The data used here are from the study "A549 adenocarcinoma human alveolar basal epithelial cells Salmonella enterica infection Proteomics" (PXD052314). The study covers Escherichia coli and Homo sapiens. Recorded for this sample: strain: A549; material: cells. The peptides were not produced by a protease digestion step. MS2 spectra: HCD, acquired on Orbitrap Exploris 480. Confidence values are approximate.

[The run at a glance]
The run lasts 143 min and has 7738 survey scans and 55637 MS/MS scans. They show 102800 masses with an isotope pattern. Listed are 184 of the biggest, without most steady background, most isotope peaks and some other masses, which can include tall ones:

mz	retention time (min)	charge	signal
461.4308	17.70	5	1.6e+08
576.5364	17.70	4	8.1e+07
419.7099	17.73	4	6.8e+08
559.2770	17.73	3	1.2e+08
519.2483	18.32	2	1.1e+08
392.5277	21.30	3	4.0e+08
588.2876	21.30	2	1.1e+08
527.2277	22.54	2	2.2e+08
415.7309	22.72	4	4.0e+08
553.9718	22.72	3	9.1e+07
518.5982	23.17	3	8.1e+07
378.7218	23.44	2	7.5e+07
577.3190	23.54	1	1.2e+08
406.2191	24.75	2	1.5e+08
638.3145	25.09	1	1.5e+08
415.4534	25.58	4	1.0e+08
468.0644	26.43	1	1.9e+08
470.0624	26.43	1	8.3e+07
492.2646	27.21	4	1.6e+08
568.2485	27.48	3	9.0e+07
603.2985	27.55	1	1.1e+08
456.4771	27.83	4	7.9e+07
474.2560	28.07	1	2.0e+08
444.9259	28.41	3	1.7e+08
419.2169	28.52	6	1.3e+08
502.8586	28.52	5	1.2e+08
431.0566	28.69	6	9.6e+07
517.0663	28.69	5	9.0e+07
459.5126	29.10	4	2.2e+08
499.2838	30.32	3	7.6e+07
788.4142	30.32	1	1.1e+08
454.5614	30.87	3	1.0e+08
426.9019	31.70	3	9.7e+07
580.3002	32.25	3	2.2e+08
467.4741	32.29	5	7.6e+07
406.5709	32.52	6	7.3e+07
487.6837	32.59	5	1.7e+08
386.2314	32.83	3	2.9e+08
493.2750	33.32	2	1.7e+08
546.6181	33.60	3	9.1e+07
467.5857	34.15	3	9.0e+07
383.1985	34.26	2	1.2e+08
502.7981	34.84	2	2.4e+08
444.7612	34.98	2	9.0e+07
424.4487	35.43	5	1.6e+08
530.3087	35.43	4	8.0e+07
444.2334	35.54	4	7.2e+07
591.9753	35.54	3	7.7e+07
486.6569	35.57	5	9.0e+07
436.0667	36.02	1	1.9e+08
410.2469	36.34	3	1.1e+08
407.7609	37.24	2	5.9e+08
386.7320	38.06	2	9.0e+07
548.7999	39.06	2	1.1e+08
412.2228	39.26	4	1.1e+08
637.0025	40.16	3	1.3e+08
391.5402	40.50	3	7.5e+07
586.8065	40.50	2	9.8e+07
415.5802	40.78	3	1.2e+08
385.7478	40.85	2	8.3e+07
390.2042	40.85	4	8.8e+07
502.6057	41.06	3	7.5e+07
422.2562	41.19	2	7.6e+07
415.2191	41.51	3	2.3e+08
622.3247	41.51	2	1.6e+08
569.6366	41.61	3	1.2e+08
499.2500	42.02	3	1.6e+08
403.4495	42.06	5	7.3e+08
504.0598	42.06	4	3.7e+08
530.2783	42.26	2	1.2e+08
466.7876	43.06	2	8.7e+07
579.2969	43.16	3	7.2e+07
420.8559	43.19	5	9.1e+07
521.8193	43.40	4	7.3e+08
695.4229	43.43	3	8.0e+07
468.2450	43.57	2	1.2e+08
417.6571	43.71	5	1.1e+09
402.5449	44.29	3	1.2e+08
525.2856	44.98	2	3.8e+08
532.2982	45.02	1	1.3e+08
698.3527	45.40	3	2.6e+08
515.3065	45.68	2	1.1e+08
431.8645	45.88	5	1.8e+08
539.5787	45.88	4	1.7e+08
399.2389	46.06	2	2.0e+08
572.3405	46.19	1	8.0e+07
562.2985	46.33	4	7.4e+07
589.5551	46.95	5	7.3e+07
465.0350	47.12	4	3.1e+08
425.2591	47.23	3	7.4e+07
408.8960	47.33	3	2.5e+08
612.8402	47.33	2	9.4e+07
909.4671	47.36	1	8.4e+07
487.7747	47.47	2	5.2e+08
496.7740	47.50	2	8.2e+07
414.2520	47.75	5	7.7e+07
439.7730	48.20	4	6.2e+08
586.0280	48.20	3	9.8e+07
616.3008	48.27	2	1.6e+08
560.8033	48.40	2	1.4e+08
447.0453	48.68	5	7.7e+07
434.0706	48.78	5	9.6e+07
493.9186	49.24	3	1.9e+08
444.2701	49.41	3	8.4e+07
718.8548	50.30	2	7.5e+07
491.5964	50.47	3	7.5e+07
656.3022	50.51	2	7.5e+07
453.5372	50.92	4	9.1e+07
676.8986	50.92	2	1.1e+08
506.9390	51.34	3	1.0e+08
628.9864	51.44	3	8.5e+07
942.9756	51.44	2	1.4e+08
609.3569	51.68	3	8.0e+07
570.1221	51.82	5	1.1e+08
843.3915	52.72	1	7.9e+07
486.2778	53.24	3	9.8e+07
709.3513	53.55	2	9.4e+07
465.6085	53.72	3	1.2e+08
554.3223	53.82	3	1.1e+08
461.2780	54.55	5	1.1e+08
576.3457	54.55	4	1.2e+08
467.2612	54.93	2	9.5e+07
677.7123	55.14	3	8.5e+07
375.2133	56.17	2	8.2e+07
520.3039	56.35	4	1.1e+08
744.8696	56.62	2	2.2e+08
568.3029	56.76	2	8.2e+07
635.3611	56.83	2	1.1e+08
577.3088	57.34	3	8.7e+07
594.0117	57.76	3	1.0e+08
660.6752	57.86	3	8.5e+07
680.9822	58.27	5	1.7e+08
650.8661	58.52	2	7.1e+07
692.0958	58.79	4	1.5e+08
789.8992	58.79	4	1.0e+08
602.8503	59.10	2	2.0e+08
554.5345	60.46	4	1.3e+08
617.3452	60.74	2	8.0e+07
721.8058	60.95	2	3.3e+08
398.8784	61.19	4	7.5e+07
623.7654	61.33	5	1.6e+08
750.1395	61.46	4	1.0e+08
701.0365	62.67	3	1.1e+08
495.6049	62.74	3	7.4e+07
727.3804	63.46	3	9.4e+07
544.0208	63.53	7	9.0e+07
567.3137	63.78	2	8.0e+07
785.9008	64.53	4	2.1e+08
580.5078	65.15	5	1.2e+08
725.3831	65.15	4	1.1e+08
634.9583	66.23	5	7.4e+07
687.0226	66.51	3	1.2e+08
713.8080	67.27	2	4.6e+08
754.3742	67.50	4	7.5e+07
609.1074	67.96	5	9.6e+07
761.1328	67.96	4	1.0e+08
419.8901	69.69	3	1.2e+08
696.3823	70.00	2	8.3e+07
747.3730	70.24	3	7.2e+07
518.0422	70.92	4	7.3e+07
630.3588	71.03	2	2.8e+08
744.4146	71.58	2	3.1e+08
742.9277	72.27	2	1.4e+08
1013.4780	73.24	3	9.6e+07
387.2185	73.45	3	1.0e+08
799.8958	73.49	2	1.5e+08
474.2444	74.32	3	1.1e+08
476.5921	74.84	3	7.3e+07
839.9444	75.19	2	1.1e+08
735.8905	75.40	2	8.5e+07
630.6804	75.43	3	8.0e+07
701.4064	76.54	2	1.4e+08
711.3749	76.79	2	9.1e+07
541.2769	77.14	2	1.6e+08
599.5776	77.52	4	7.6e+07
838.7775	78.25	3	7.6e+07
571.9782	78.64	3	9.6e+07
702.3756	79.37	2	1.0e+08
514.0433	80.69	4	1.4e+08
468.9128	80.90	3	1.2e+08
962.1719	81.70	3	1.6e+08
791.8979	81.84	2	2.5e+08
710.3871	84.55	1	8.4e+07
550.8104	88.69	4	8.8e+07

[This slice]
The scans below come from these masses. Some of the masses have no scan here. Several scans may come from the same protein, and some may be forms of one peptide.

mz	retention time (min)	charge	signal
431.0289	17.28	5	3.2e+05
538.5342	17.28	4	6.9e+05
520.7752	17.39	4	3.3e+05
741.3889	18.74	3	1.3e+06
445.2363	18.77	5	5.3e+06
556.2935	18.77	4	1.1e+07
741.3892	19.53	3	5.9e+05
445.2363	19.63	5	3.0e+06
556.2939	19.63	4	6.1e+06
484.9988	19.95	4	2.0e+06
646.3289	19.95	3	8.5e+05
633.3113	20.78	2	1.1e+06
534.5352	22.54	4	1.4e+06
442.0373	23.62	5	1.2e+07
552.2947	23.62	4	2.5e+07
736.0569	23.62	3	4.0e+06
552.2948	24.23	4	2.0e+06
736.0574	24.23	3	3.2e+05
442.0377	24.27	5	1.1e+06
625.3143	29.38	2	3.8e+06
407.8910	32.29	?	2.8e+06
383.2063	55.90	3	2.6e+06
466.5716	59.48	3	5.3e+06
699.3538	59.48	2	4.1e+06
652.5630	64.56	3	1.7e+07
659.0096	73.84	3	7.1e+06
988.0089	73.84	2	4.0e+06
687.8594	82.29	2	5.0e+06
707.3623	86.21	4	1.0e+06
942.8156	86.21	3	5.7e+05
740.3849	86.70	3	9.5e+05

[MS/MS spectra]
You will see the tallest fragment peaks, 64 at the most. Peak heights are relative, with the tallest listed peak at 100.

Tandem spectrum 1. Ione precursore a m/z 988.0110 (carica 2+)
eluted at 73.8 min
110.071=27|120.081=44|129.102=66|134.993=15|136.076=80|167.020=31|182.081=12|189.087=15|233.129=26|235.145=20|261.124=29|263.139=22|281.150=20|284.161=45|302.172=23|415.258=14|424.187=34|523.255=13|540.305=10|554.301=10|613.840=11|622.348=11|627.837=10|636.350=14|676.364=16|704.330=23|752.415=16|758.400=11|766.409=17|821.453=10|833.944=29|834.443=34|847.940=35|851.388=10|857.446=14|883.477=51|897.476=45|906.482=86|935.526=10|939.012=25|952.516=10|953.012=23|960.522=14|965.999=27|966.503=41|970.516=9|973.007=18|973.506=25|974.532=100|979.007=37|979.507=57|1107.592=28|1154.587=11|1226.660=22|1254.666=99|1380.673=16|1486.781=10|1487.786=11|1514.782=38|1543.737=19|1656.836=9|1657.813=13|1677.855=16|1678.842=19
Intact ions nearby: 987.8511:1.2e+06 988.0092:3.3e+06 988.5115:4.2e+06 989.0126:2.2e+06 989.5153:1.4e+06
Candidate: STILYSRRFFPYYVY
Match confidence: secure
Source protein: Proteasome subunit beta type-1 (PSMB1, P20618)
Peak annotations: immonium F at 120.081, immonium Y at 136.076, y_1 at 182.081, b_2 at 189.087, internal PY-28 at 233.129, internal PY at 261.124, y_2-18 at 263.139, y_2 at 281.150, b_3-18 at 284.161, b_3 at 302.172, b_4 at 415.258, internal PYY at 424.187, internal PYYV at 523.255, b_9-17^2 at 554.301, b_10-17^2 at 627.837, b_10^2 at 636.350, b_11-17^2 at 676.364, y_5 at 704.330, b_12^2 at 766.409, b_7 at 821.453, b_13^2 at 847.940, b_14^2 at 897.476, b_8-17 at 960.522, precursor-18^2 at 979.007, precursor-18^2 isotope at 979.507, b_9-17 at 1107.592, b_10-17 at 1254.666, y_10-17 at 1380.673, b_12-17 at 1514.782, y_11-17 at 1543.737, y_12-17 at 1656.836, b_13-17 at 1677.855

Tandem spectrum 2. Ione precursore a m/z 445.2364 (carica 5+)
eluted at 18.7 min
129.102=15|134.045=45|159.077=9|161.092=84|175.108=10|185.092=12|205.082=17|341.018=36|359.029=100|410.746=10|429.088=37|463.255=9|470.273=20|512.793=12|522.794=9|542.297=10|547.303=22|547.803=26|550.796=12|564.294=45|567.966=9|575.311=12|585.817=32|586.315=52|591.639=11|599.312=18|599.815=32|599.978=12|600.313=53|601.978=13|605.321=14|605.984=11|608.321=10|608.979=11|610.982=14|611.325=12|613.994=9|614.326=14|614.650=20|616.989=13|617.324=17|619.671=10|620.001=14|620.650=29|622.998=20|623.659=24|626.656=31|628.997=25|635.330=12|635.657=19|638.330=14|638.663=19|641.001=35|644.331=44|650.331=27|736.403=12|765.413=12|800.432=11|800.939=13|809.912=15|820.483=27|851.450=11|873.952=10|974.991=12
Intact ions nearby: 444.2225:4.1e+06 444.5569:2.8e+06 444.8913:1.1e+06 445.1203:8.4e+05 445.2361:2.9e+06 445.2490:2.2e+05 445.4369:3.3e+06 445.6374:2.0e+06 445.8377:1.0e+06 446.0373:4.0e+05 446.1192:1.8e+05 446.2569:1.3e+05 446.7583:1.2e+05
Candidate: RLKMYKHSNNKAM[Oxidation]TTGAIAA
Match confidence: probable
Source protein: Proteasome subunit beta type-1 (PSMB1, P20618)
Peak annotations: y_2 at 161.092, b_6^2 at 410.746, b_7-18^2 at 470.273, b_8^2 at 522.794, y_7-18 at 586.315, b_16^3 at 626.656, b_17^3 at 650.331, b_12^2 at 736.403, b_13^2 at 809.912, b_6 at 820.483, b_14-18^2 at 851.450, b_17^2 at 974.991

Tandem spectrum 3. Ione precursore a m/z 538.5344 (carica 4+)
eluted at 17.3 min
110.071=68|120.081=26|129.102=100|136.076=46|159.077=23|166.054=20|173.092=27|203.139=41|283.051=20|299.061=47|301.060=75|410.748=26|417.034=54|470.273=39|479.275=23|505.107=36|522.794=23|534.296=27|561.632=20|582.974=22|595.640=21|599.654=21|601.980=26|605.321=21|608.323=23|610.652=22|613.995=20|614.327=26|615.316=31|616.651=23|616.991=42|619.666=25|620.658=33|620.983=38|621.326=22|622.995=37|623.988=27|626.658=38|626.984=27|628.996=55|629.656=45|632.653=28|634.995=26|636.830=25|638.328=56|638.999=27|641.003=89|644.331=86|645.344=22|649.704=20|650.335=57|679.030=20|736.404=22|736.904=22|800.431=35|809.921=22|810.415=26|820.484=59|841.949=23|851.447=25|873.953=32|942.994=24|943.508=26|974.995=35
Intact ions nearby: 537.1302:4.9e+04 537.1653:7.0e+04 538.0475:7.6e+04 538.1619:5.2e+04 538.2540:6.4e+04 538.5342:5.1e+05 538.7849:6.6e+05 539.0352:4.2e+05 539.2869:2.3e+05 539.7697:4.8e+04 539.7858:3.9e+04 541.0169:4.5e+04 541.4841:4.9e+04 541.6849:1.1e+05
Relative to scan 2, the neutral mass is about 71.04 Da lighter. The peaks in common include scan 2's b_6, b_6^2, b_8^2, b_12^2, b_13^2, b_16^3, b_17^2 and b_17^3.
Candidate: RLKMYKHSNNKAM[Oxidation]TTGAIA
Match confidence: probable
Source protein: Proteasome subunit beta type-1 (PSMB1, P20618)
Peak annotations: immonium H at 110.071, immonium Y at 136.076, y_2 at 203.139, b_6^2 at 410.748, b_7-18^2 at 470.273, b_7^2 at 479.275, b_8^2 at 522.794, b_16^3 at 626.658, b_10^2 at 636.830, b_17^3 at 650.335, b_12^2 at 736.404, b_12^2 isotope at 736.904, b_13^2 at 809.921, b_6 at 820.484, b_14-18^2 at 851.447, b_17^2 at 974.995

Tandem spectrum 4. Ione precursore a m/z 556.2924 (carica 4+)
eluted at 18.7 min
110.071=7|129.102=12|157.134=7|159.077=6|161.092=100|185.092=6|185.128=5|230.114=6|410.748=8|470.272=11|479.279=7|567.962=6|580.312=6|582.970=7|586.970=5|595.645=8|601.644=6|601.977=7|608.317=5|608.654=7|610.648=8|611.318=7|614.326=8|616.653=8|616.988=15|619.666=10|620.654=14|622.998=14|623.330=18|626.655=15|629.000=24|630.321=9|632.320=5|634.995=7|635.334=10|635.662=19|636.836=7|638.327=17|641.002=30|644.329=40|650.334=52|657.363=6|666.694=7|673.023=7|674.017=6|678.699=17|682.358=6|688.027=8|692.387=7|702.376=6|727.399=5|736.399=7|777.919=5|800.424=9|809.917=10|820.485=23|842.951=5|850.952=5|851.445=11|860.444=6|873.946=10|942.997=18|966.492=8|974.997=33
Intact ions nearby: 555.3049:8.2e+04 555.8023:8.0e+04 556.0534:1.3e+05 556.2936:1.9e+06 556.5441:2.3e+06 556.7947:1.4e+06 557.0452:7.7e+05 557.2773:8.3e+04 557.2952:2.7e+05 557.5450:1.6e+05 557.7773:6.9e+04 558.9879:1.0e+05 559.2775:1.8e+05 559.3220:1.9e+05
The same neutral mass as scan 2, at another charge and at about the same time. Shared peaks include that scan's b_6, b_6^2, b_12^2, b_13^2, b_16^3, b_17^2, b_17^3 and y_2.
Candidate: RLKMYKHSNNKAM[Oxidation]TTGAIAA
Match confidence: secure
Source protein: Proteasome subunit beta type-1 (PSMB1, P20618)
Peak annotations: immonium H at 110.071, internal AI-28 at 157.134, internal TG at 159.077, y_2 at 161.092, internal AI at 185.128, internal TGA at 230.114, b_6^2 at 410.748, b_7-18^2 at 470.272, b_7^2 at 479.279, b_16^3 at 626.655, b_10^2 at 636.836, b_17^3 at 650.334, b_18^3 at 688.027, b_5 at 692.387, b_12-18^2 at 727.399, b_12^2 at 736.399, b_13^2 at 809.917, b_6 at 820.485, b_14-18^2 at 851.445, b_14^2 at 860.444, b_17-17^2 at 966.492, b_17^2 at 974.997

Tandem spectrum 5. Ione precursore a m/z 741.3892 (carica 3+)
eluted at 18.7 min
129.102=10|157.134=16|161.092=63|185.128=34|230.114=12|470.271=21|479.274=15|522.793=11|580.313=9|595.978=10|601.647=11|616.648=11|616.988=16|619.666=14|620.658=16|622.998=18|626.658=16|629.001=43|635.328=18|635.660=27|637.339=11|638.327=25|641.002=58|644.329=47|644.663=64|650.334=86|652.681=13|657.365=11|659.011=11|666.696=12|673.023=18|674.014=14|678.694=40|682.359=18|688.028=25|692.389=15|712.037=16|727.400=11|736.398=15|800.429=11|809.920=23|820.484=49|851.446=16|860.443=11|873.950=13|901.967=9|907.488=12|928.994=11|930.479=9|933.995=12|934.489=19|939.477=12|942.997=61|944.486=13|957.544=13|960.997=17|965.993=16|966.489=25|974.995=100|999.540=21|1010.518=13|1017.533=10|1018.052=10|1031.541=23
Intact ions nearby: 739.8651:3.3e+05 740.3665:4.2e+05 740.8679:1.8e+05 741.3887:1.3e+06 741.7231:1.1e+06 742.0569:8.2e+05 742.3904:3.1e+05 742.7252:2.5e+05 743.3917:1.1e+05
The same neutral mass as scan 2, at another charge and at about the same time. Shared peaks include scan 2's b_6, b_8^2, b_12^2, b_13^2, b_17^2 and y_2.
Candidate: RLKMYKHSNNKAM[Oxidation]TTGAIAA
Match confidence: secure
Source protein: Proteasome subunit beta type-1 (PSMB1, P20618)
Peak annotations: y_2 at 161.092, internal TGA at 230.114, b_7-18^2 at 470.271, b_7^2 at 479.274, b_8^2 at 522.793, b_5 at 692.389, b_12-18^2 at 727.400, b_12^2 at 736.398, b_13^2 at 809.920, b_6 at 820.484, b_14-18^2 at 851.446, b_14^2 at 860.443, b_15-18^2 at 901.967, b_16-18^2 at 930.479, b_16^2 at 939.477, b_7 at 957.544, b_17-18^2 at 965.993, b_17-17^2 at 966.489, b_17^2 at 974.995, b_18^2 at 1031.541

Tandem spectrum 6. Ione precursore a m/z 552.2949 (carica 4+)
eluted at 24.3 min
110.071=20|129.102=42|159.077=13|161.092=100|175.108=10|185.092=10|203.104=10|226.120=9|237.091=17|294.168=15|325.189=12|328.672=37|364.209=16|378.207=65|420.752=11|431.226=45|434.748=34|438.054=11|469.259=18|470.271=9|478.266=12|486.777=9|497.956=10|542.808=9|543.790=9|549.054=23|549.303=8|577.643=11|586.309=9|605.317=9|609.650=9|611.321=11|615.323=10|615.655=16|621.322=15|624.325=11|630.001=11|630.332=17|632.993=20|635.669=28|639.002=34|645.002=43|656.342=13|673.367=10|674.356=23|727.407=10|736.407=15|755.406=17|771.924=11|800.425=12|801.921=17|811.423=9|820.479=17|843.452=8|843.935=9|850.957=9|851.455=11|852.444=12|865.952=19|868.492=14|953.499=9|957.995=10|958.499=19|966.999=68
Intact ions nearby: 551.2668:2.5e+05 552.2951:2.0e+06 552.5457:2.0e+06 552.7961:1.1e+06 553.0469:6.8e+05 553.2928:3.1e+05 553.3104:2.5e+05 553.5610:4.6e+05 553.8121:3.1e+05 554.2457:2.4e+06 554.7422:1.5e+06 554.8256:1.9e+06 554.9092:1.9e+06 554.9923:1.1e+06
Relative to scan 4, this peptide measures about 15.99 Da lighter. Shared peaks include that scan's b_6, b_12^2 and y_2. Moved by the same mass, divided by the ion's charge: scan 4's b_13^2 to 801.921, b_14^2 to 852.444, b_16^3 to 621.322, b_17^2 to 966.999, b_17^3 to 645.002.
Candidate: RLKMYKHSNNKAMTTGAIAA
Match confidence: probable
Source protein: Proteasome subunit beta type-1 (PSMB1, P20618)
Peak annotations: immonium H at 110.071, y_2 at 161.092, b_7-18^2 at 470.271, b_16^3 at 621.322, b_17^3 at 645.002, b_12^2 at 736.407, b_13^2 at 801.921, b_6 at 820.479, b_14-17^2 at 843.935, b_14^2 at 852.444, b_17-18^2 at 957.995, b_17-18^2 isotope at 958.499, b_17^2 at 966.999

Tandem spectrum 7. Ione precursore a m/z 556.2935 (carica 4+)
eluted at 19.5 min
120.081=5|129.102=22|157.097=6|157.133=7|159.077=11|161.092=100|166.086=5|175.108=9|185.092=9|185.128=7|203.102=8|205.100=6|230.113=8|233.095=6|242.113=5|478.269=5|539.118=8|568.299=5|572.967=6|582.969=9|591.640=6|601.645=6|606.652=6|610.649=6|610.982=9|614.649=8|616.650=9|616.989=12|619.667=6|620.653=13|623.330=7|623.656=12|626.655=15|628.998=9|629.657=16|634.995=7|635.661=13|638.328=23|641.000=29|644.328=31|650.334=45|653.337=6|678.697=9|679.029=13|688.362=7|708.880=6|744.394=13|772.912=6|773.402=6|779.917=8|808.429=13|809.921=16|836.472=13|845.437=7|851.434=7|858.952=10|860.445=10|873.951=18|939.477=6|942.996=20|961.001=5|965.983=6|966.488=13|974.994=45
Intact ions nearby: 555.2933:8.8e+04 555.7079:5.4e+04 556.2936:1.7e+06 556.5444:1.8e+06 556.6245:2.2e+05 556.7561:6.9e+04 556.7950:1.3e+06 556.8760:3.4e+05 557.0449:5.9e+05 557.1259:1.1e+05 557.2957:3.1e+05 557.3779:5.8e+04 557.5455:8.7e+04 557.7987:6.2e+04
Same neutral mass as scan 2, in a different charge state. A modification may sit on another residue here, which would move the fragments between the two sites. Recurring here: that scan's b_13^2, b_16^3, b_17^2, b_17^3 and y_2.
Candidate: RLKM[Oxidation]YKHSNNKAMTTGAIAA
Match confidence: probable
Source protein: Proteasome subunit beta type-1 (PSMB1, P20618)
Peak annotations: y_2 at 161.092, internal TGA at 230.113, b_7-18^2 at 478.269, b_16^3 at 626.655, b_17^3 at 650.334, b_11^2 at 708.880, b_12^2 at 744.394, b_13^2 at 809.921, b_6 at 836.472, b_14-18^2 at 851.434, b_14^2 at 860.445, b_16^2 at 939.477, b_17-18^2 at 965.983, b_17-17^2 at 966.488, b_17^2 at 974.994

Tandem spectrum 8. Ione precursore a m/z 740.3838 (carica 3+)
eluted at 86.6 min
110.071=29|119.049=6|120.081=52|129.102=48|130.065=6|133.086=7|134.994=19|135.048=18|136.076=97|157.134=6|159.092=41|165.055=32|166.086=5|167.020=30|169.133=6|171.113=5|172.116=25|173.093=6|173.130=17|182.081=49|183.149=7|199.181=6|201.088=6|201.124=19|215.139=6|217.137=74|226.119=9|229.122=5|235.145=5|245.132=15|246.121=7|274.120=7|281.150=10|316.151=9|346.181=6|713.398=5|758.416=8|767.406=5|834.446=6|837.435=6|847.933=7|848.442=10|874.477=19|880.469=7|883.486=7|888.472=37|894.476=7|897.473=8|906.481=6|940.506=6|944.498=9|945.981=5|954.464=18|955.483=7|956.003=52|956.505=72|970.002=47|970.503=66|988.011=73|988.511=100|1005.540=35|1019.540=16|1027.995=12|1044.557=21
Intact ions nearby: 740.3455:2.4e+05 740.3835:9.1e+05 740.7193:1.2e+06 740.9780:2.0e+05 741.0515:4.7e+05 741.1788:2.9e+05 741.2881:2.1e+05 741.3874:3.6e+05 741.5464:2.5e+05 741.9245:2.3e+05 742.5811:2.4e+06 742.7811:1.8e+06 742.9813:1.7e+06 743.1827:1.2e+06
Relative to scan 1, the neutral mass is about 244.12 Da heavier. The peaks in common include scan 1's y_1 and y_2. Moved by the same mass, divided by the ion's charge: that scan's b_10^2 to 758.416 (b_12^2 here), b_12^2 to 888.472 (b_14^2 here), b_13^2 to 970.002 (b_15^2 here), b_14^2 to 1019.540 (b_16^2 here).
Candidate: MLSTILYSRRFFPYYVY
Match confidence: secure
Source protein: Proteasome subunit beta type-1 (PSMB1, P20618)
Peak annotations: immonium F at 120.081, immonium Y at 136.076, y_1 at 182.081, a_2 at 217.137, b_2 at 245.132, y_2 at 281.150, b_12^2 at 758.416, y_12^2 at 837.435, b_14^2 at 888.472, y_14^2 at 944.498, b_15^2 at 970.002, b_15^2 isotope at 970.503, y_15^2 at 988.011, y_15^2 isotope at 988.511, b_16^2 at 1019.540, y_16^2 at 1044.557

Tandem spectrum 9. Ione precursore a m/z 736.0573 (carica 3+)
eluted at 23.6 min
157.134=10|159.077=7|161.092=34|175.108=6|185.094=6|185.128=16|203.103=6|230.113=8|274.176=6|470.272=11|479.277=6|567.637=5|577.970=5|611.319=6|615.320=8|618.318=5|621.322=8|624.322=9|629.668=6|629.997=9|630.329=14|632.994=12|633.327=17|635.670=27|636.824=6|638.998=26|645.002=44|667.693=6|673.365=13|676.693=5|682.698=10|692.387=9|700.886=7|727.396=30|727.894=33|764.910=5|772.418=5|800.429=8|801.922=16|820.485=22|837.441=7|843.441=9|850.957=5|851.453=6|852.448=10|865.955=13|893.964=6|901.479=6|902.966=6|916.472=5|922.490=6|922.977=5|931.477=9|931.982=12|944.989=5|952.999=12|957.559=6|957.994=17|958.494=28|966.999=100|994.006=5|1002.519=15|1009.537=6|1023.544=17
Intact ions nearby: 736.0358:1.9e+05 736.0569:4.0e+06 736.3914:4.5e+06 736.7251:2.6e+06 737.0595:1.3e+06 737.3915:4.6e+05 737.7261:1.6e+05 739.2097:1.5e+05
The same neutral mass as scan 6, at another charge. Recurring here: that scan's b_6, b_13^2, b_14^2, b_17^2 and y_2.
Candidate: RLKMYKHSNNKAMTTGAIAA
Match confidence: secure
Source protein: Proteasome subunit beta type-1 (PSMB1, P20618)
Peak annotations: internal AI-28 at 157.134, internal TG at 159.077, y_2 at 161.092, internal TT-28 at 175.108, internal TT-18 at 185.094, internal AI at 185.128, internal TT at 203.103, internal TGA at 230.113, y_3 at 274.176, b_7-18^2 at 470.272, b_7^2 at 479.277, b_10^2 at 636.824, b_5 at 692.387, b_11^2 at 700.886, b_12-18^2 at 727.396, b_12-17^2 at 727.894, b_13^2 at 801.922, b_6 at 820.485, b_14-18^2 at 843.441, b_14^2 at 852.448, b_15-18^2 at 893.964, b_15^2 at 902.966, b_16-18^2 at 922.490, b_16-17^2 at 922.977, b_16^2 at 931.477, b_16^2 isotope at 931.982, b_7 at 957.559, b_17-18^2 at 957.994, b_17-17^2 at 958.494, b_17^2 at 966.999, b_18^2 at 1023.544

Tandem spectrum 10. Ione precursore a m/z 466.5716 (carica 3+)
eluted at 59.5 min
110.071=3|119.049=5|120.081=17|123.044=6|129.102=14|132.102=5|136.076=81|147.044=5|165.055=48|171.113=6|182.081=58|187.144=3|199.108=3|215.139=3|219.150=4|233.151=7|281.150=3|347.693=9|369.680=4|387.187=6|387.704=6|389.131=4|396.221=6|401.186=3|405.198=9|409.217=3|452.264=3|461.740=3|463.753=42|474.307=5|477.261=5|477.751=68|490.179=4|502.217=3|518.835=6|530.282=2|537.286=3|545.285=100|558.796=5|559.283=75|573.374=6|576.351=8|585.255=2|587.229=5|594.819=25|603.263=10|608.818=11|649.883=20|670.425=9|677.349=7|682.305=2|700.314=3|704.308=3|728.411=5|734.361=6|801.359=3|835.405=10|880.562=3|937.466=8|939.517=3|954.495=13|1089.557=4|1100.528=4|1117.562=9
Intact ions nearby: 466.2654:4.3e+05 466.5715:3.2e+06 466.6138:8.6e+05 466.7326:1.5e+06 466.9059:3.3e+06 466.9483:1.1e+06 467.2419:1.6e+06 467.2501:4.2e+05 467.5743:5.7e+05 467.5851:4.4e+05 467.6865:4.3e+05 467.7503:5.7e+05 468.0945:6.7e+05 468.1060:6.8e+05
Compared with scan 1, this peptide measures about 577.31 Da lighter. The peaks in common include scan 1's y_1 and y_2. Moved by the same mass, divided by the ion's charge: that scan's b_10^2 to 347.693 (b_5^2 here), b_12^2 to 477.751 (b_7^2 here), b_13^2 to 559.283 (b_8^2 here), b_14^2 to 608.818 (b_9^2 here).
Candidate: SRRFFPYYVY
Match confidence: secure
Source protein: Proteasome subunit beta type-1 (PSMB1, P20618)
Peak annotations: immonium F at 120.081, immonium Y at 136.076, y_1 at 182.081, y_2 at 281.150, b_5^2 at 347.693, b_6-17^2 at 387.704, b_6^2 at 396.221, b_7^2 at 477.751, b_4-17 at 530.282, b_8^2 at 559.283, b_9^2 at 608.818, b_5-17 at 677.349, b_7-17 at 937.466, b_7 at 954.495, a_8 at 1089.557, b_8-17 at 1100.528, b_8 at 1117.562

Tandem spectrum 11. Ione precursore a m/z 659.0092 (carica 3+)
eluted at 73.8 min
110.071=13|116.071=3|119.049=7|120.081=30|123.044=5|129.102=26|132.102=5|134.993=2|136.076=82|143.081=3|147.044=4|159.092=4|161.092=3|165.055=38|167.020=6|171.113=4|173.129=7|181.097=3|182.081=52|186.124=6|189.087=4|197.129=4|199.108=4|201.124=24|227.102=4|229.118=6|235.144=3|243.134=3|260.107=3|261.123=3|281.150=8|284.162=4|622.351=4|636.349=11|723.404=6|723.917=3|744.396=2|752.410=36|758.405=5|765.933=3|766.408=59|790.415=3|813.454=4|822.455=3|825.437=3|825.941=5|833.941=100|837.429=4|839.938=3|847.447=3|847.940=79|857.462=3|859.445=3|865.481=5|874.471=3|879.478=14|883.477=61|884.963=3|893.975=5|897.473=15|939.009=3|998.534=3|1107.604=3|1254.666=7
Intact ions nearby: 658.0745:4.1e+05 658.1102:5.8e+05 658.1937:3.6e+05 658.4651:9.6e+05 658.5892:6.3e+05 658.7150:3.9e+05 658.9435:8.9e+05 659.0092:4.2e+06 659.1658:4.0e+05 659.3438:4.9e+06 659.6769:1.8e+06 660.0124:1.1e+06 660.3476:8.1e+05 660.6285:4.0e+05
Same neutral mass as scan 1, in a different charge state and at about the same time. Recurring here: scan 1's b_2, b_10^2, b_12^2, b_13^2, b_14^2, y_1 and y_2.
Candidate: STILYSRRFFPYYVY
Match confidence: probable
Source protein: Proteasome subunit beta type-1 (PSMB1, P20618)
Peak annotations: immonium F at 120.081, immonium Y at 136.076, a_2 at 161.092, y_1 at 182.081, b_2 at 189.087, internal PY at 261.123, y_2 at 281.150, b_3-18 at 284.162, b_10^2 at 636.349, b_12^2 at 766.408, y_12^2 at 837.429, b_13^2 at 847.940, y_13-18^2 at 884.963, y_13^2 at 893.975, b_14^2 at 897.473, b_9-17 at 1107.604, b_10-17 at 1254.666

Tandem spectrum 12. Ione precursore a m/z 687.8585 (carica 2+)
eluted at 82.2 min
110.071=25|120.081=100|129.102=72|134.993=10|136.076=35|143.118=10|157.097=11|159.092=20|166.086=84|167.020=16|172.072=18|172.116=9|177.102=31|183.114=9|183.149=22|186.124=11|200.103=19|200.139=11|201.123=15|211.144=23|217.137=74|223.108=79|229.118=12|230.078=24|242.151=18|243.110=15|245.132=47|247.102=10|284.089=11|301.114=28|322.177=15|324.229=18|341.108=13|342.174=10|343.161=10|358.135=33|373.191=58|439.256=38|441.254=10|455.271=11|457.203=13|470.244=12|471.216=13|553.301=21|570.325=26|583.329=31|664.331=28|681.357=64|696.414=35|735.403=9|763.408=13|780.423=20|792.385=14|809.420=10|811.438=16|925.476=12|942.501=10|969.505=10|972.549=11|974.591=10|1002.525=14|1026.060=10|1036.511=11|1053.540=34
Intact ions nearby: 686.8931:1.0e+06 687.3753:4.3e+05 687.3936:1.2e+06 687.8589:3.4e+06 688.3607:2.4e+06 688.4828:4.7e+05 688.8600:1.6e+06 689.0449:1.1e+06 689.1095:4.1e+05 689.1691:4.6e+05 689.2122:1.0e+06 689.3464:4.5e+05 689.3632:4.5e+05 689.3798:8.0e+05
Candidate: MLQPLLDNQVGF
Match confidence: secure
Source protein: Proteasome subunit beta type-1 (PSMB1, P20618)
Peak annotations: immonium F at 120.081, internal VG-28 at 129.102, internal VG at 157.097, y_1 at 166.086, internal PL-28 at 183.149, internal LD-28 at 201.123, internal PL at 211.144, a_2 at 217.137, y_2 at 223.108, internal LD at 229.118, internal DN at 230.078, internal LQ at 242.151, internal NQ at 243.110, b_2 at 245.132, y_3 at 322.177, internal PLL at 324.229, internal NQV at 342.174, internal LDN at 343.161, internal DNQ at 358.135, b_3 at 373.191, internal PLLD at 439.256, internal DNQV at 457.203, b_4 at 470.244, internal PLLDN at 553.301, b_5 at 583.329, internal PLLDNQ at 681.357, b_6 at 696.414, y_7 at 792.385, b_7 at 811.438, b_8 at 925.476, y_9 at 1002.525, b_9-17 at 1036.511, b_9 at 1053.540

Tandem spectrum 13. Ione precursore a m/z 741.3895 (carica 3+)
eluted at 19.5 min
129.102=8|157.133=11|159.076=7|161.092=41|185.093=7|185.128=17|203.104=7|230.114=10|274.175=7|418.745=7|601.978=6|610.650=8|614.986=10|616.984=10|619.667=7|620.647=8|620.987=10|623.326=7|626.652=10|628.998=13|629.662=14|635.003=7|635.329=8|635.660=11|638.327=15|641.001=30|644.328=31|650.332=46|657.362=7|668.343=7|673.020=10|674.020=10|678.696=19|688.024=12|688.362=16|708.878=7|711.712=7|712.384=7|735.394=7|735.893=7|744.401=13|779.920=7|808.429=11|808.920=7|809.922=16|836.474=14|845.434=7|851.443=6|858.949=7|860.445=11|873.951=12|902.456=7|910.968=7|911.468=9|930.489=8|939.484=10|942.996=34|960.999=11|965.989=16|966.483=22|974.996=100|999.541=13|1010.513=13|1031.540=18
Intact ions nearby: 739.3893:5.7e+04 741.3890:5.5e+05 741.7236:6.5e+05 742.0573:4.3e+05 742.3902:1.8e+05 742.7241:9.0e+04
The same precursor as scan 5. A modification may sit on another residue here, which would move the fragments between the two sites. The peaks in common include that scan's b_13^2, b_14^2, b_16^2, b_17^2, b_18^2 and y_2.
Candidate: RLKM[Oxidation]YKHSNNKAMTTGAIAA
Match confidence: probable
Source protein: Proteasome subunit beta type-1 (PSMB1, P20618)
Peak annotations: y_2 at 161.092, internal TGA at 230.114, y_3 at 274.175, b_6^2 at 418.745, b_11^2 at 708.878, precursor-18^3 at 735.394, b_12-17^2 at 735.893, b_12^2 at 744.401, b_13^2 at 809.922, b_6 at 836.474, b_14-18^2 at 851.443, b_14^2 at 860.445, b_15-17^2 at 902.456, b_15^2 at 910.968, b_15^2 isotope at 911.468, b_16^2 at 939.484, b_17-18^2 at 965.989, b_17-17^2 at 966.483, b_17^2 at 974.996, b_18^2 at 1031.540

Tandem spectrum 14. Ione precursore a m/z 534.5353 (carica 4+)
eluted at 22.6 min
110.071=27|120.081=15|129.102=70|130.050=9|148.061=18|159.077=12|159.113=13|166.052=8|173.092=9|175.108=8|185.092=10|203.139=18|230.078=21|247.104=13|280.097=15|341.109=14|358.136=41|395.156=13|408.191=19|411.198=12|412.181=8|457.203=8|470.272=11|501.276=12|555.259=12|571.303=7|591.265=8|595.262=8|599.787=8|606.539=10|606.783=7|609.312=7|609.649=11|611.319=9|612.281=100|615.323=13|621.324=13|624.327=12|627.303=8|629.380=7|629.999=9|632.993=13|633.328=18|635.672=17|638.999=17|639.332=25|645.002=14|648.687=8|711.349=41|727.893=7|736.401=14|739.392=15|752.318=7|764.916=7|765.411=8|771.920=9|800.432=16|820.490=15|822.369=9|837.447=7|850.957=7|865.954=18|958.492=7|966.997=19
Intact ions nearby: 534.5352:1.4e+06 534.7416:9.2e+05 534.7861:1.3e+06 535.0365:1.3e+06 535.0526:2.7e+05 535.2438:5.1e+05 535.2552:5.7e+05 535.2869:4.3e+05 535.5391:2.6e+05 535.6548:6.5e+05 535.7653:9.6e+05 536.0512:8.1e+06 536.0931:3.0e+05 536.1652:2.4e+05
Relative to scan 3, the neutral mass is about 16.00 Da lighter. Recurring here: that scan's b_6, b_12^2 and y_2. Shifted by that mass, divided by the ion's charge: scan 3's b_16^3 to 621.324, b_17^2 to 966.997, b_17^3 to 645.002.
Candidate: RLKMYKHSNNKAMTTGAIA
Match confidence: uncertain
Source protein: Proteasome subunit beta type-1 (PSMB1, P20618), if the peptide is right
Peak annotations: immonium H at 110.071, y_2 at 203.139, b_7-18^2 at 470.272, b_9-17^2 at 571.303, b_16^3 at 621.324, b_17^3 at 645.002, b_12-17^2 at 727.893, b_12^2 at 736.401, b_6 at 820.490, b_17-17^2 at 958.492, b_17^2 at 966.997

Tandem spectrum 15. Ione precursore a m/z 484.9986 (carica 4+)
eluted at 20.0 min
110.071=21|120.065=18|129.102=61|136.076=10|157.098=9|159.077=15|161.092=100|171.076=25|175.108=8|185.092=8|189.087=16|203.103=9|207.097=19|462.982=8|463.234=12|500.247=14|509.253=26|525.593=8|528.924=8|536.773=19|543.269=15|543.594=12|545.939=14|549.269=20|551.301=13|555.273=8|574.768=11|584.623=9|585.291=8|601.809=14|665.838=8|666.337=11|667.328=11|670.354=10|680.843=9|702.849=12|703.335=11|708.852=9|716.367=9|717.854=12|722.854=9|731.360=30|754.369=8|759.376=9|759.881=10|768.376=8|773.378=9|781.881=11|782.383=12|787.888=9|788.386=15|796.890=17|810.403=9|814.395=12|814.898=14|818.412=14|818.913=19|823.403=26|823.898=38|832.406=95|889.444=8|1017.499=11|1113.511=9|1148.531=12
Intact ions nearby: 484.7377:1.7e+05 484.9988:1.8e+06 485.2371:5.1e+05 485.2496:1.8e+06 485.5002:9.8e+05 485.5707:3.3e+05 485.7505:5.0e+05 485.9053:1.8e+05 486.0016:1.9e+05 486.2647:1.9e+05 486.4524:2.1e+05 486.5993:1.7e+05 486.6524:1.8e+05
Relative to scan 9, the neutral mass is about 269.18 Da lighter. The peaks in common include that scan's y_2. Moved by the same mass, divided by the ion's charge: scan 9's b_6 to 551.301 (b_4 here), b_13^2 to 667.328 (b_11^2 here), b_14^2 to 717.854 (b_12^2 here), b_15^2 to 768.376 (b_13^2 here), b_16^2 to 796.890 (b_14^2 here).
Candidate: KMYKHSNNKAMTTGAIAA
Match confidence: secure
Source protein: Proteasome subunit beta type-1 (PSMB1, P20618)
Peak annotations: immonium H at 110.071, immonium Y at 136.076, internal TG at 159.077, y_2 at 161.092, b_3-18^2 at 203.103, b_4 at 551.301, b_15^3 at 555.273, b_10^2 at 601.809, b_11^2 at 667.328, b_5-18 at 670.354, b_12-18^2 at 708.852, b_12^2 at 717.854, b_13-18^2 at 759.376, b_13-18^2 isotope at 759.881, b_13^2 at 768.376, b_14-18^2 at 787.888, b_14-18^2 isotope at 788.386, b_14^2 at 796.890, b_15-18^2 at 823.403, b_15-17^2 at 823.898, b_15^2 at 832.406, b_7 at 889.444

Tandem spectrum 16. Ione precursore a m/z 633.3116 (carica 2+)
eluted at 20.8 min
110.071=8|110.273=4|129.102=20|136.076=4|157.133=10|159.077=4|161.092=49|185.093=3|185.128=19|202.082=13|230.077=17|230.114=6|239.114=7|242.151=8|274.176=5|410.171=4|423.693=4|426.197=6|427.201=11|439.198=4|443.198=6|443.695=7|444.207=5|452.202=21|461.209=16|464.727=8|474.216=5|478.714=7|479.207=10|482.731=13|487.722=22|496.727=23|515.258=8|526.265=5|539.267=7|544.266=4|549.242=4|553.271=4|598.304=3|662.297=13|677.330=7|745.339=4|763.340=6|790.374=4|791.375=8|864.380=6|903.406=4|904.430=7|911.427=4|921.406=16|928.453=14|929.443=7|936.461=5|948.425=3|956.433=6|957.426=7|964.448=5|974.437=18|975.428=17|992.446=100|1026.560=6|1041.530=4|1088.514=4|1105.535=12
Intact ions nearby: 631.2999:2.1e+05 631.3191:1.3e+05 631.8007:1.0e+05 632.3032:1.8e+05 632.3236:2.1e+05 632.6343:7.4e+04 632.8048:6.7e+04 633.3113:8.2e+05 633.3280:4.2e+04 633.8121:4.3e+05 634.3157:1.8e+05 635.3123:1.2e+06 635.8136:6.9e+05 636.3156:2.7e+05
Compared with scan 7, this peptide measures about 956.54 Da lighter. Recurring here: scan 7's y_2. Moved by the same mass, divided by the ion's charge: scan 7's b_16^2 to 461.209 (b_9^2 here), b_17^2 to 496.727 (b_10^2 here).
Candidate: SNNKAM[Oxidation]TTGAIAA
Match confidence: secure
Source protein: Proteasome subunit beta type-1 (PSMB1, P20618)
Peak annotations: internal AI-28 at 157.133, internal TG at 159.077, y_2 at 161.092, internal AI at 185.128, b_2 at 202.082, internal TGA at 230.114, internal GAI at 242.151, y_3 at 274.176, b_8-18^2 at 423.693, b_9-18^2 at 452.202, b_9^2 at 461.209, b_10-18^2 at 487.722, b_10^2 at 496.727, b_5 at 515.258, b_11-18^2 at 544.266, b_11^2 at 553.271, b_6 at 662.297, b_7 at 763.340, b_8 at 864.380, b_9-18 at 903.406, b_9 at 921.406, b_10-64 at 928.453, a_10 at 964.448, b_10-18 at 974.437, b_10-17 at 975.428, b_10 at 992.446, b_11-64 at 1041.530, b_11-17 at 1088.514, b_11 at 1105.535

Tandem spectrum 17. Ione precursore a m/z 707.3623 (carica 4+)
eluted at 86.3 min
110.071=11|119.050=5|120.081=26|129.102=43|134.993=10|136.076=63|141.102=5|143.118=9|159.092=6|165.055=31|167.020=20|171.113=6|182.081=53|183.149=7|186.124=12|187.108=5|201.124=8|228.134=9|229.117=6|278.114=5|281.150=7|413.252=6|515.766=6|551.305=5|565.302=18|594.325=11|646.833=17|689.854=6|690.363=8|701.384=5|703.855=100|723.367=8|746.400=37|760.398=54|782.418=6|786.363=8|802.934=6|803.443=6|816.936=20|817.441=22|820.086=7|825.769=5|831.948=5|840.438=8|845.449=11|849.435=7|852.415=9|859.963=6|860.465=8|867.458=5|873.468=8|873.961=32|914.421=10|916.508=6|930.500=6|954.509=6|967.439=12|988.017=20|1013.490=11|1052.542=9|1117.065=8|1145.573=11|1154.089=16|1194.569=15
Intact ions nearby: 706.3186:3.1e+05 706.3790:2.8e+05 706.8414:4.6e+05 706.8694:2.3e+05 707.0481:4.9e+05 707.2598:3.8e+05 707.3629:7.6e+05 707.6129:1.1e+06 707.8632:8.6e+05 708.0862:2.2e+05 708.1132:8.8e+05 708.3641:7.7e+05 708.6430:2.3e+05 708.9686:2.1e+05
Candidate: RRFFPYYVYNIIGGLDEEGKGAVY
Match confidence: secure
Source protein: Proteasome subunit beta type-1 (PSMB1, P20618)
Peak annotations: immonium F at 120.081, immonium Y at 136.076, internal IG-28 at 143.118, internal IG at 171.113, y_1 at 182.081, internal GK at 186.124, internal LD-28 at 201.124, internal NI at 228.134, internal LD at 229.117, internal YN at 278.114, y_2 at 281.150, b_7^2 at 515.766, b_8^2 at 565.302, y_6 at 594.325, b_9^2 at 646.833, b_10^2 at 703.855, y_7 at 723.367, b_11^2 at 760.398, b_12^2 at 816.936, b_12^2 isotope at 817.441, b_13^2 at 845.449, y_16^2 at 849.435, y_8 at 852.415, b_6 at 867.458, b_14^2 at 873.961, b_15^2 at 930.500, y_9 at 967.439, b_16^2 at 988.017, b_7-17 at 1013.490, b_17^2 at 1052.542, b_18^2 at 1117.065, b_19^2 at 1145.573, y_12 at 1194.569

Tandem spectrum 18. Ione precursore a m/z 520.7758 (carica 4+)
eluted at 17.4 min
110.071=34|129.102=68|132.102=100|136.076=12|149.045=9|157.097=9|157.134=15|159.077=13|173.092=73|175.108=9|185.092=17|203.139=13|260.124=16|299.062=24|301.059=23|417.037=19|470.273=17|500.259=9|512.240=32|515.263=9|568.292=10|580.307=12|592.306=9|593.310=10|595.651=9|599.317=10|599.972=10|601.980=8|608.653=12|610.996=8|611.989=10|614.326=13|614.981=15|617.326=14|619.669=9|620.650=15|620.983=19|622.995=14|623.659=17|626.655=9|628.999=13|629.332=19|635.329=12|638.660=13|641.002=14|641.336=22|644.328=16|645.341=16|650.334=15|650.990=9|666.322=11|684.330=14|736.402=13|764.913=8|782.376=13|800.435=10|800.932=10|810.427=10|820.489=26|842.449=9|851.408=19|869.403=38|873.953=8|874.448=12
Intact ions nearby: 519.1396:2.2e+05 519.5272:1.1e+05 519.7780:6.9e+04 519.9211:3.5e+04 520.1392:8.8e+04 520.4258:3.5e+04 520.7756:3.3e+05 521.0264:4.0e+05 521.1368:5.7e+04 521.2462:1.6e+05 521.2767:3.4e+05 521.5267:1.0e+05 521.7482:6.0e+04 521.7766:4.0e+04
Against scan 3, this peptide measures about 71.03 Da lighter. The peaks in common include that scan's b_6, b_12^2, b_16^3 and b_17^3. Moved by the same mass: scan 3's y_2 to 132.102 (y_1 here).
Candidate: RLKMYKHSNNKAM[Oxidation]TTGAI
Match confidence: uncertain
Source protein: Proteasome subunit beta type-1 (PSMB1, P20618), if the peptide is right
Peak annotations: immonium H at 110.071, y_1 at 132.102, immonium Y at 136.076, y_2 at 203.139, internal TTG at 260.124, b_7-18^2 at 470.273, b_16^3 at 626.655, b_17^3 at 650.334, b_12^2 at 736.402, b_6 at 820.489

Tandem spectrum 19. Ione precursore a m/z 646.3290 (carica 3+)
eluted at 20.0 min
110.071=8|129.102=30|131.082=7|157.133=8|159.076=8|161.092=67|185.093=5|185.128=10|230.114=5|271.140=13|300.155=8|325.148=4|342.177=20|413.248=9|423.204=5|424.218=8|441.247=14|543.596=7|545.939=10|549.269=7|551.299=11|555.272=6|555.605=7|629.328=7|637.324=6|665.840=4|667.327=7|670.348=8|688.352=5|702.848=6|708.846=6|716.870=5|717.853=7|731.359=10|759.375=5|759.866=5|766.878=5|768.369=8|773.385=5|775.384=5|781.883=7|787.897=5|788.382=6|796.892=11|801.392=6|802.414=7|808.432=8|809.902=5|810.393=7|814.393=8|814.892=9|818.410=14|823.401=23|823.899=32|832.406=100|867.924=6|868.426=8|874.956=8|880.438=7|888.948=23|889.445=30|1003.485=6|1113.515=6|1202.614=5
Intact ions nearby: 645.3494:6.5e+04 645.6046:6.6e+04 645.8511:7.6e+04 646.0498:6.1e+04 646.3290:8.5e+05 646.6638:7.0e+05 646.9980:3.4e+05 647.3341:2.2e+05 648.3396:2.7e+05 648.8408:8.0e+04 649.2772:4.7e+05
Same neutral mass as scan 15, at another charge and at about the same time. Recurring here: scan 15's b_4, b_7, b_11^2, b_12^2, b_13^2, b_14^2, b_15^2 and y_2.
Candidate: KMYKHSNNKAMTTGAIAA
Match confidence: secure
Source protein: Proteasome subunit beta type-1 (PSMB1, P20618)
Peak annotations: immonium H at 110.071, internal TG-28 at 131.082, internal AI-28 at 157.133, internal TG at 159.076, y_2 at 161.092, internal AI at 185.128, internal TGA at 230.114, b_3 at 423.204, b_4 at 551.299, b_11^2 at 667.327, b_5-18 at 670.348, b_5 at 688.352, b_12-18^2 at 708.846, b_12^2 at 717.853, b_13-18^2 at 759.375, b_13-17^2 at 759.866, b_13^2 at 768.369, b_6 at 775.384, b_14-18^2 at 787.897, y_9-18 at 788.382, b_14^2 at 796.892, b_15-18^2 at 823.401, b_15-17^2 at 823.899, b_15^2 at 832.406, b_16-17^2 at 880.438, b_16^2 at 888.948, b_7 at 889.445, b_8 at 1003.485, b_10 at 1202.614

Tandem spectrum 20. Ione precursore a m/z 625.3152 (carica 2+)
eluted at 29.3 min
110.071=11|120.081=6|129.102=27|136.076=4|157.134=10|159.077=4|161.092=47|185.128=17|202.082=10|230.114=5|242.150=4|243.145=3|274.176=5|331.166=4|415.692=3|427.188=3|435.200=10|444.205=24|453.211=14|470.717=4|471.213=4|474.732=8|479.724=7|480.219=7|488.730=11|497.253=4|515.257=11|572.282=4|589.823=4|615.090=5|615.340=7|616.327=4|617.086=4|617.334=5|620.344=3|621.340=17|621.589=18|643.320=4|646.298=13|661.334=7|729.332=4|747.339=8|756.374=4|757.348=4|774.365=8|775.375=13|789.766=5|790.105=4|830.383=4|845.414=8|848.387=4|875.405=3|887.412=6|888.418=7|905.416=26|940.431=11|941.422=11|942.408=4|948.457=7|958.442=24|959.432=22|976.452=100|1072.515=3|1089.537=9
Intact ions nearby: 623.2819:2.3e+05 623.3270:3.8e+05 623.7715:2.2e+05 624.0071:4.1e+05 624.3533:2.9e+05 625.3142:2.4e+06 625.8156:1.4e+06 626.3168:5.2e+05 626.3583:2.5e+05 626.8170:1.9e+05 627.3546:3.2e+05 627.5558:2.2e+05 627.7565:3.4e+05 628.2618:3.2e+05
Relative to scan 16, the neutral mass is about 15.99 Da lighter. The peaks in common include scan 16's b_2, b_5, y_2 and y_3. Shifted by that mass, divided by the ion's charge: scan 16's b_6 to 646.298, b_7 to 747.339, b_8 to 848.387, b_9 to 905.416, b_9^2 to 453.211.
Candidate: SNNKAMTTGAIAA
Match confidence: secure
Source protein: Proteasome subunit beta type-1 (PSMB1, P20618)
Peak annotations: internal AI-28 at 157.134, internal TG at 159.077, y_2 at 161.092, internal AI at 185.128, b_2 at 202.082, internal TGA at 230.114, internal GAI at 242.150, internal NK at 243.145, y_3 at 274.176, b_8-18^2 at 415.692, b_9-18^2 at 444.205, b_9^2 at 453.211, b_10-18^2 at 479.724, b_10-17^2 at 480.219, b_10^2 at 488.730, b_5 at 515.257, b_12-17^2 at 572.282, b_6 at 646.298, b_7-18 at 729.332, b_7 at 747.339, b_8-18 at 830.383, b_8 at 848.387, b_9-18 at 887.412, b_9-18 isotope at 888.418, b_9 at 905.416, a_10 at 948.457, b_10-18 at 958.442, b_10-17 at 959.432, b_10 at 976.452, b_11-17 at 1072.515, b_11 at 1089.537

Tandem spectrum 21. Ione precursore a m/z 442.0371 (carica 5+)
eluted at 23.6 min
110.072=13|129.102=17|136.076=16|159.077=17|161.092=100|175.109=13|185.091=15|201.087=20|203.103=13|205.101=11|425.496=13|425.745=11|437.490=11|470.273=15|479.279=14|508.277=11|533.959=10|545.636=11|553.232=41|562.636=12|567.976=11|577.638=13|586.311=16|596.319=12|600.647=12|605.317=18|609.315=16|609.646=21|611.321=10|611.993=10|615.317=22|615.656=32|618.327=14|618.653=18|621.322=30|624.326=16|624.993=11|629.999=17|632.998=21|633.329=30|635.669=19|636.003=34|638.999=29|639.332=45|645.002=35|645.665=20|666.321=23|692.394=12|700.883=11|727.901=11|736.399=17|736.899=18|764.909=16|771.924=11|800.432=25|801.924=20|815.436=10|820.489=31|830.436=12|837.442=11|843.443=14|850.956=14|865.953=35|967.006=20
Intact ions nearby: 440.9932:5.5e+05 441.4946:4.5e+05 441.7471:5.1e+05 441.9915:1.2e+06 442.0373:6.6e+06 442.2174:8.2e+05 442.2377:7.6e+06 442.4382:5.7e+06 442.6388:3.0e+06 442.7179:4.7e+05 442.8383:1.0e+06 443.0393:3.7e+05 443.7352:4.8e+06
The same neutral mass as scan 9, in a different charge state and at about the same time. The peaks in common include scan 9's b_5, b_6, b_7^2, b_11^2, b_13^2, b_17^2 and y_2.
Candidate: RLKMYKHSNNKAMTTGAIAA
Match confidence: probable
Source protein: Proteasome subunit beta type-1 (PSMB1, P20618)
Peak annotations: immonium H at 110.072, immonium Y at 136.076, y_2 at 161.092, b_7-18^2 at 470.273, b_7^2 at 479.279, b_16^3 at 621.322, b_17^3 at 645.002, b_5 at 692.394, b_11^2 at 700.883, b_12^2 at 736.399, b_12^2 isotope at 736.899, b_13^2 at 801.924, b_6 at 820.489, b_14-18^2 at 843.443, b_17^2 at 967.006

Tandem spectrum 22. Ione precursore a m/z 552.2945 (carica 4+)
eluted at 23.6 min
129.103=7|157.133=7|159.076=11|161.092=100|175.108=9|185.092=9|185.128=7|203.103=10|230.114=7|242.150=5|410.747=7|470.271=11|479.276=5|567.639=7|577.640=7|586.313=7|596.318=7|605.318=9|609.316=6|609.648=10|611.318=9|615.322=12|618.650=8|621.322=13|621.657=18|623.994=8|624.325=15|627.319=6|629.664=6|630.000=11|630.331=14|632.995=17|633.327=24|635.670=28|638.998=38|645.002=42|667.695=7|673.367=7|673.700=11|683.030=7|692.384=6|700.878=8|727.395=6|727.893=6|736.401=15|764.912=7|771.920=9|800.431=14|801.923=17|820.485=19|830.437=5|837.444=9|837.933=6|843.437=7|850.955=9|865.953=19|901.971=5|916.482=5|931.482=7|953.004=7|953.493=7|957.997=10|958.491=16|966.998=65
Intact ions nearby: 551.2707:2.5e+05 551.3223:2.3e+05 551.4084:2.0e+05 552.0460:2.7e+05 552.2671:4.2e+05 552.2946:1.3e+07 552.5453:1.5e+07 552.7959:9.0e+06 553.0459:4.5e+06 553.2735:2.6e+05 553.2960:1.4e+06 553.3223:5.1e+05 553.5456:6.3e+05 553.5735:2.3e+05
Same neutral mass as scan 21, at another charge and at about the same time. Shared peaks include that scan's b_7^2, b_11^2, b_12^2, b_13^2, b_16^3, b_17^2, b_17^3 and y_2.
Candidate: RLKMYKHSNNKAMTTGAIAA
Match confidence: probable
Source protein: Proteasome subunit beta type-1 (PSMB1, P20618)
Peak annotations: internal AI-28 at 157.133, internal TG at 159.076, y_2 at 161.092, internal TT-28 at 175.108, internal TT-18 at 185.092, internal AI at 185.128, internal TT at 203.103, internal TGA at 230.114, internal GAI at 242.150, b_6^2 at 410.747, b_7-18^2 at 470.271, b_7^2 at 479.276, y_7-18 at 586.313, b_16^3 at 621.322, b_16^3 isotope at 621.657, b_17^3 at 645.002, b_5 at 692.384, b_11^2 at 700.878, b_12-18^2 at 727.395, b_12-17^2 at 727.893, b_12^2 at 736.401, b_13^2 at 801.923, b_6 at 820.485, b_14-18^2 at 843.437, b_16^2 at 931.482, b_17-18^2 at 957.997, b_17-17^2 at 958.491, b_17^2 at 966.998

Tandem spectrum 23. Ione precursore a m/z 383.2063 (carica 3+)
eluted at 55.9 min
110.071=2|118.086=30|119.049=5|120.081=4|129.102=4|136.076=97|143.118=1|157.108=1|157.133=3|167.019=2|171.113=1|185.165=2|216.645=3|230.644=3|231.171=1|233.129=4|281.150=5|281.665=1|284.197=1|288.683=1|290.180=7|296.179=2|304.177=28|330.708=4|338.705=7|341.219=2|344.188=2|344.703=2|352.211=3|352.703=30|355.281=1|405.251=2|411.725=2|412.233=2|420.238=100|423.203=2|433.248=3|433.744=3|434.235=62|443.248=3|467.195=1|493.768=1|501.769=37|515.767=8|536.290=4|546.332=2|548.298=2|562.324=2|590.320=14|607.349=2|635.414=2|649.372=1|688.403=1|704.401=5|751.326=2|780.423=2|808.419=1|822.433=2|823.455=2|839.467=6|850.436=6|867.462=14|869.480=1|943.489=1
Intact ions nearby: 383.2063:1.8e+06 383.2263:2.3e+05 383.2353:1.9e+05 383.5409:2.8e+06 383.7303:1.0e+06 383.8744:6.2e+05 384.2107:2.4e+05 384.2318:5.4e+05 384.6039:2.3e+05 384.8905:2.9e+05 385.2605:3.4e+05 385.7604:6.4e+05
Compared with scan 10, this peptide measures about 250.10 Da lighter. Shifted by that mass, divided by the ion's charge: that scan's b_7 to 704.401 (b_5 here), b_7^2 to 352.703 (b_5^2 here), b_8 to 867.462 (b_6 here), b_8^2 to 434.235 (b_6^2 here).
Candidate: RRFFPYYV
Match confidence: secure
Source protein: Proteasome subunit beta type-1 (PSMB1, P20618)
Peak annotations: y_1 at 118.086, immonium F at 120.081, immonium Y at 136.076, b_2^2 at 157.108, b_3^2 at 230.644, y_2 at 281.150, b_4^2 at 304.177, b_5-17^2 at 344.188, b_5^2 at 352.703, b_6^2 at 434.235, b_3-17 at 443.248, b_7^2 at 515.767, internal RFFP at 548.298, b_4-17 at 590.320, b_4 at 607.349, b_5 at 704.401, a_6 at 839.467, b_6-17 at 850.436, b_6 at 867.462

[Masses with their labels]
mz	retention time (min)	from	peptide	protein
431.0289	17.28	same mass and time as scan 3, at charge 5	RLKMYKHSNNKAM[Oxidation]TTGAIA	PSMB1
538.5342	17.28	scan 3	RLKMYKHSNNKAM[Oxidation]TTGAIA	PSMB1
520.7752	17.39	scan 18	RLKMYKHSNNKAM[Oxidation]TTGAI (uncertain)	PSMB1, if the peptide is right
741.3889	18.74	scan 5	RLKMYKHSNNKAM[Oxidation]TTGAIAA	PSMB1
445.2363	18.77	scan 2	RLKMYKHSNNKAM[Oxidation]TTGAIAA	PSMB1
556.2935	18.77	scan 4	RLKMYKHSNNKAM[Oxidation]TTGAIAA	PSMB1
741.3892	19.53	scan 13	RLKM[Oxidation]YKHSNNKAMTTGAIAA	PSMB1
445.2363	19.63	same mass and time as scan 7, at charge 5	RLKM[Oxidation]YKHSNNKAMTTGAIAA	PSMB1
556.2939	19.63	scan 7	RLKM[Oxidation]YKHSNNKAMTTGAIAA	PSMB1
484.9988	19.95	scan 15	KMYKHSNNKAMTTGAIAA	PSMB1
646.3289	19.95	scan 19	KMYKHSNNKAMTTGAIAA	PSMB1
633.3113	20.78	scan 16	SNNKAM[Oxidation]TTGAIAA	PSMB1
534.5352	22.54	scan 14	RLKMYKHSNNKAMTTGAIA (uncertain)	PSMB1, if the peptide is right
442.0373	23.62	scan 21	RLKMYKHSNNKAMTTGAIAA	PSMB1
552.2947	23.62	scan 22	RLKMYKHSNNKAMTTGAIAA	PSMB1
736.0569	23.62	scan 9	RLKMYKHSNNKAMTTGAIAA	PSMB1
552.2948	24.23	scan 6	RLKMYKHSNNKAMTTGAIAA	PSMB1
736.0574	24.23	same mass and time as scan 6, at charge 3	RLKMYKHSNNKAMTTGAIAA	PSMB1
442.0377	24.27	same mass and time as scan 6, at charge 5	RLKMYKHSNNKAMTTGAIAA	PSMB1
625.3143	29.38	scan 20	SNNKAMTTGAIAA	PSMB1
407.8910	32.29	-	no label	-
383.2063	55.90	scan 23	RRFFPYYV	PSMB1
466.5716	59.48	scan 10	SRRFFPYYVY	PSMB1
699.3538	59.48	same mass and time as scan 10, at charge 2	SRRFFPYYVY	PSMB1
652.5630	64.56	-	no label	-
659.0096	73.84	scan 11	STILYSRRFFPYYVY	PSMB1
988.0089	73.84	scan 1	STILYSRRFFPYYVY	PSMB1
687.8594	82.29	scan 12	MLQPLLDNQVGF	PSMB1
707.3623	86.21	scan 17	RRFFPYYVYNIIGGLDEEGKGAVY	PSMB1
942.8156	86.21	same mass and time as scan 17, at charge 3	RRFFPYYVYNIIGGLDEEGKGAVY	PSMB1
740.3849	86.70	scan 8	MLSTILYSRRFFPYYVY	PSMB1

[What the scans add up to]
- Scans 1, 2, 3, 4, 5, 6, 7, 8, 9, 10, 11, 12, 13, 15, 16, 17, 19, 20, 21, 22 and 23: 10 peptides of Proteasome subunit beta type-1 (PSMB1, P20618). These scans cover residues 99-150 and 172-183 of its 241 residues. Scans 14 and 18 may belong here too.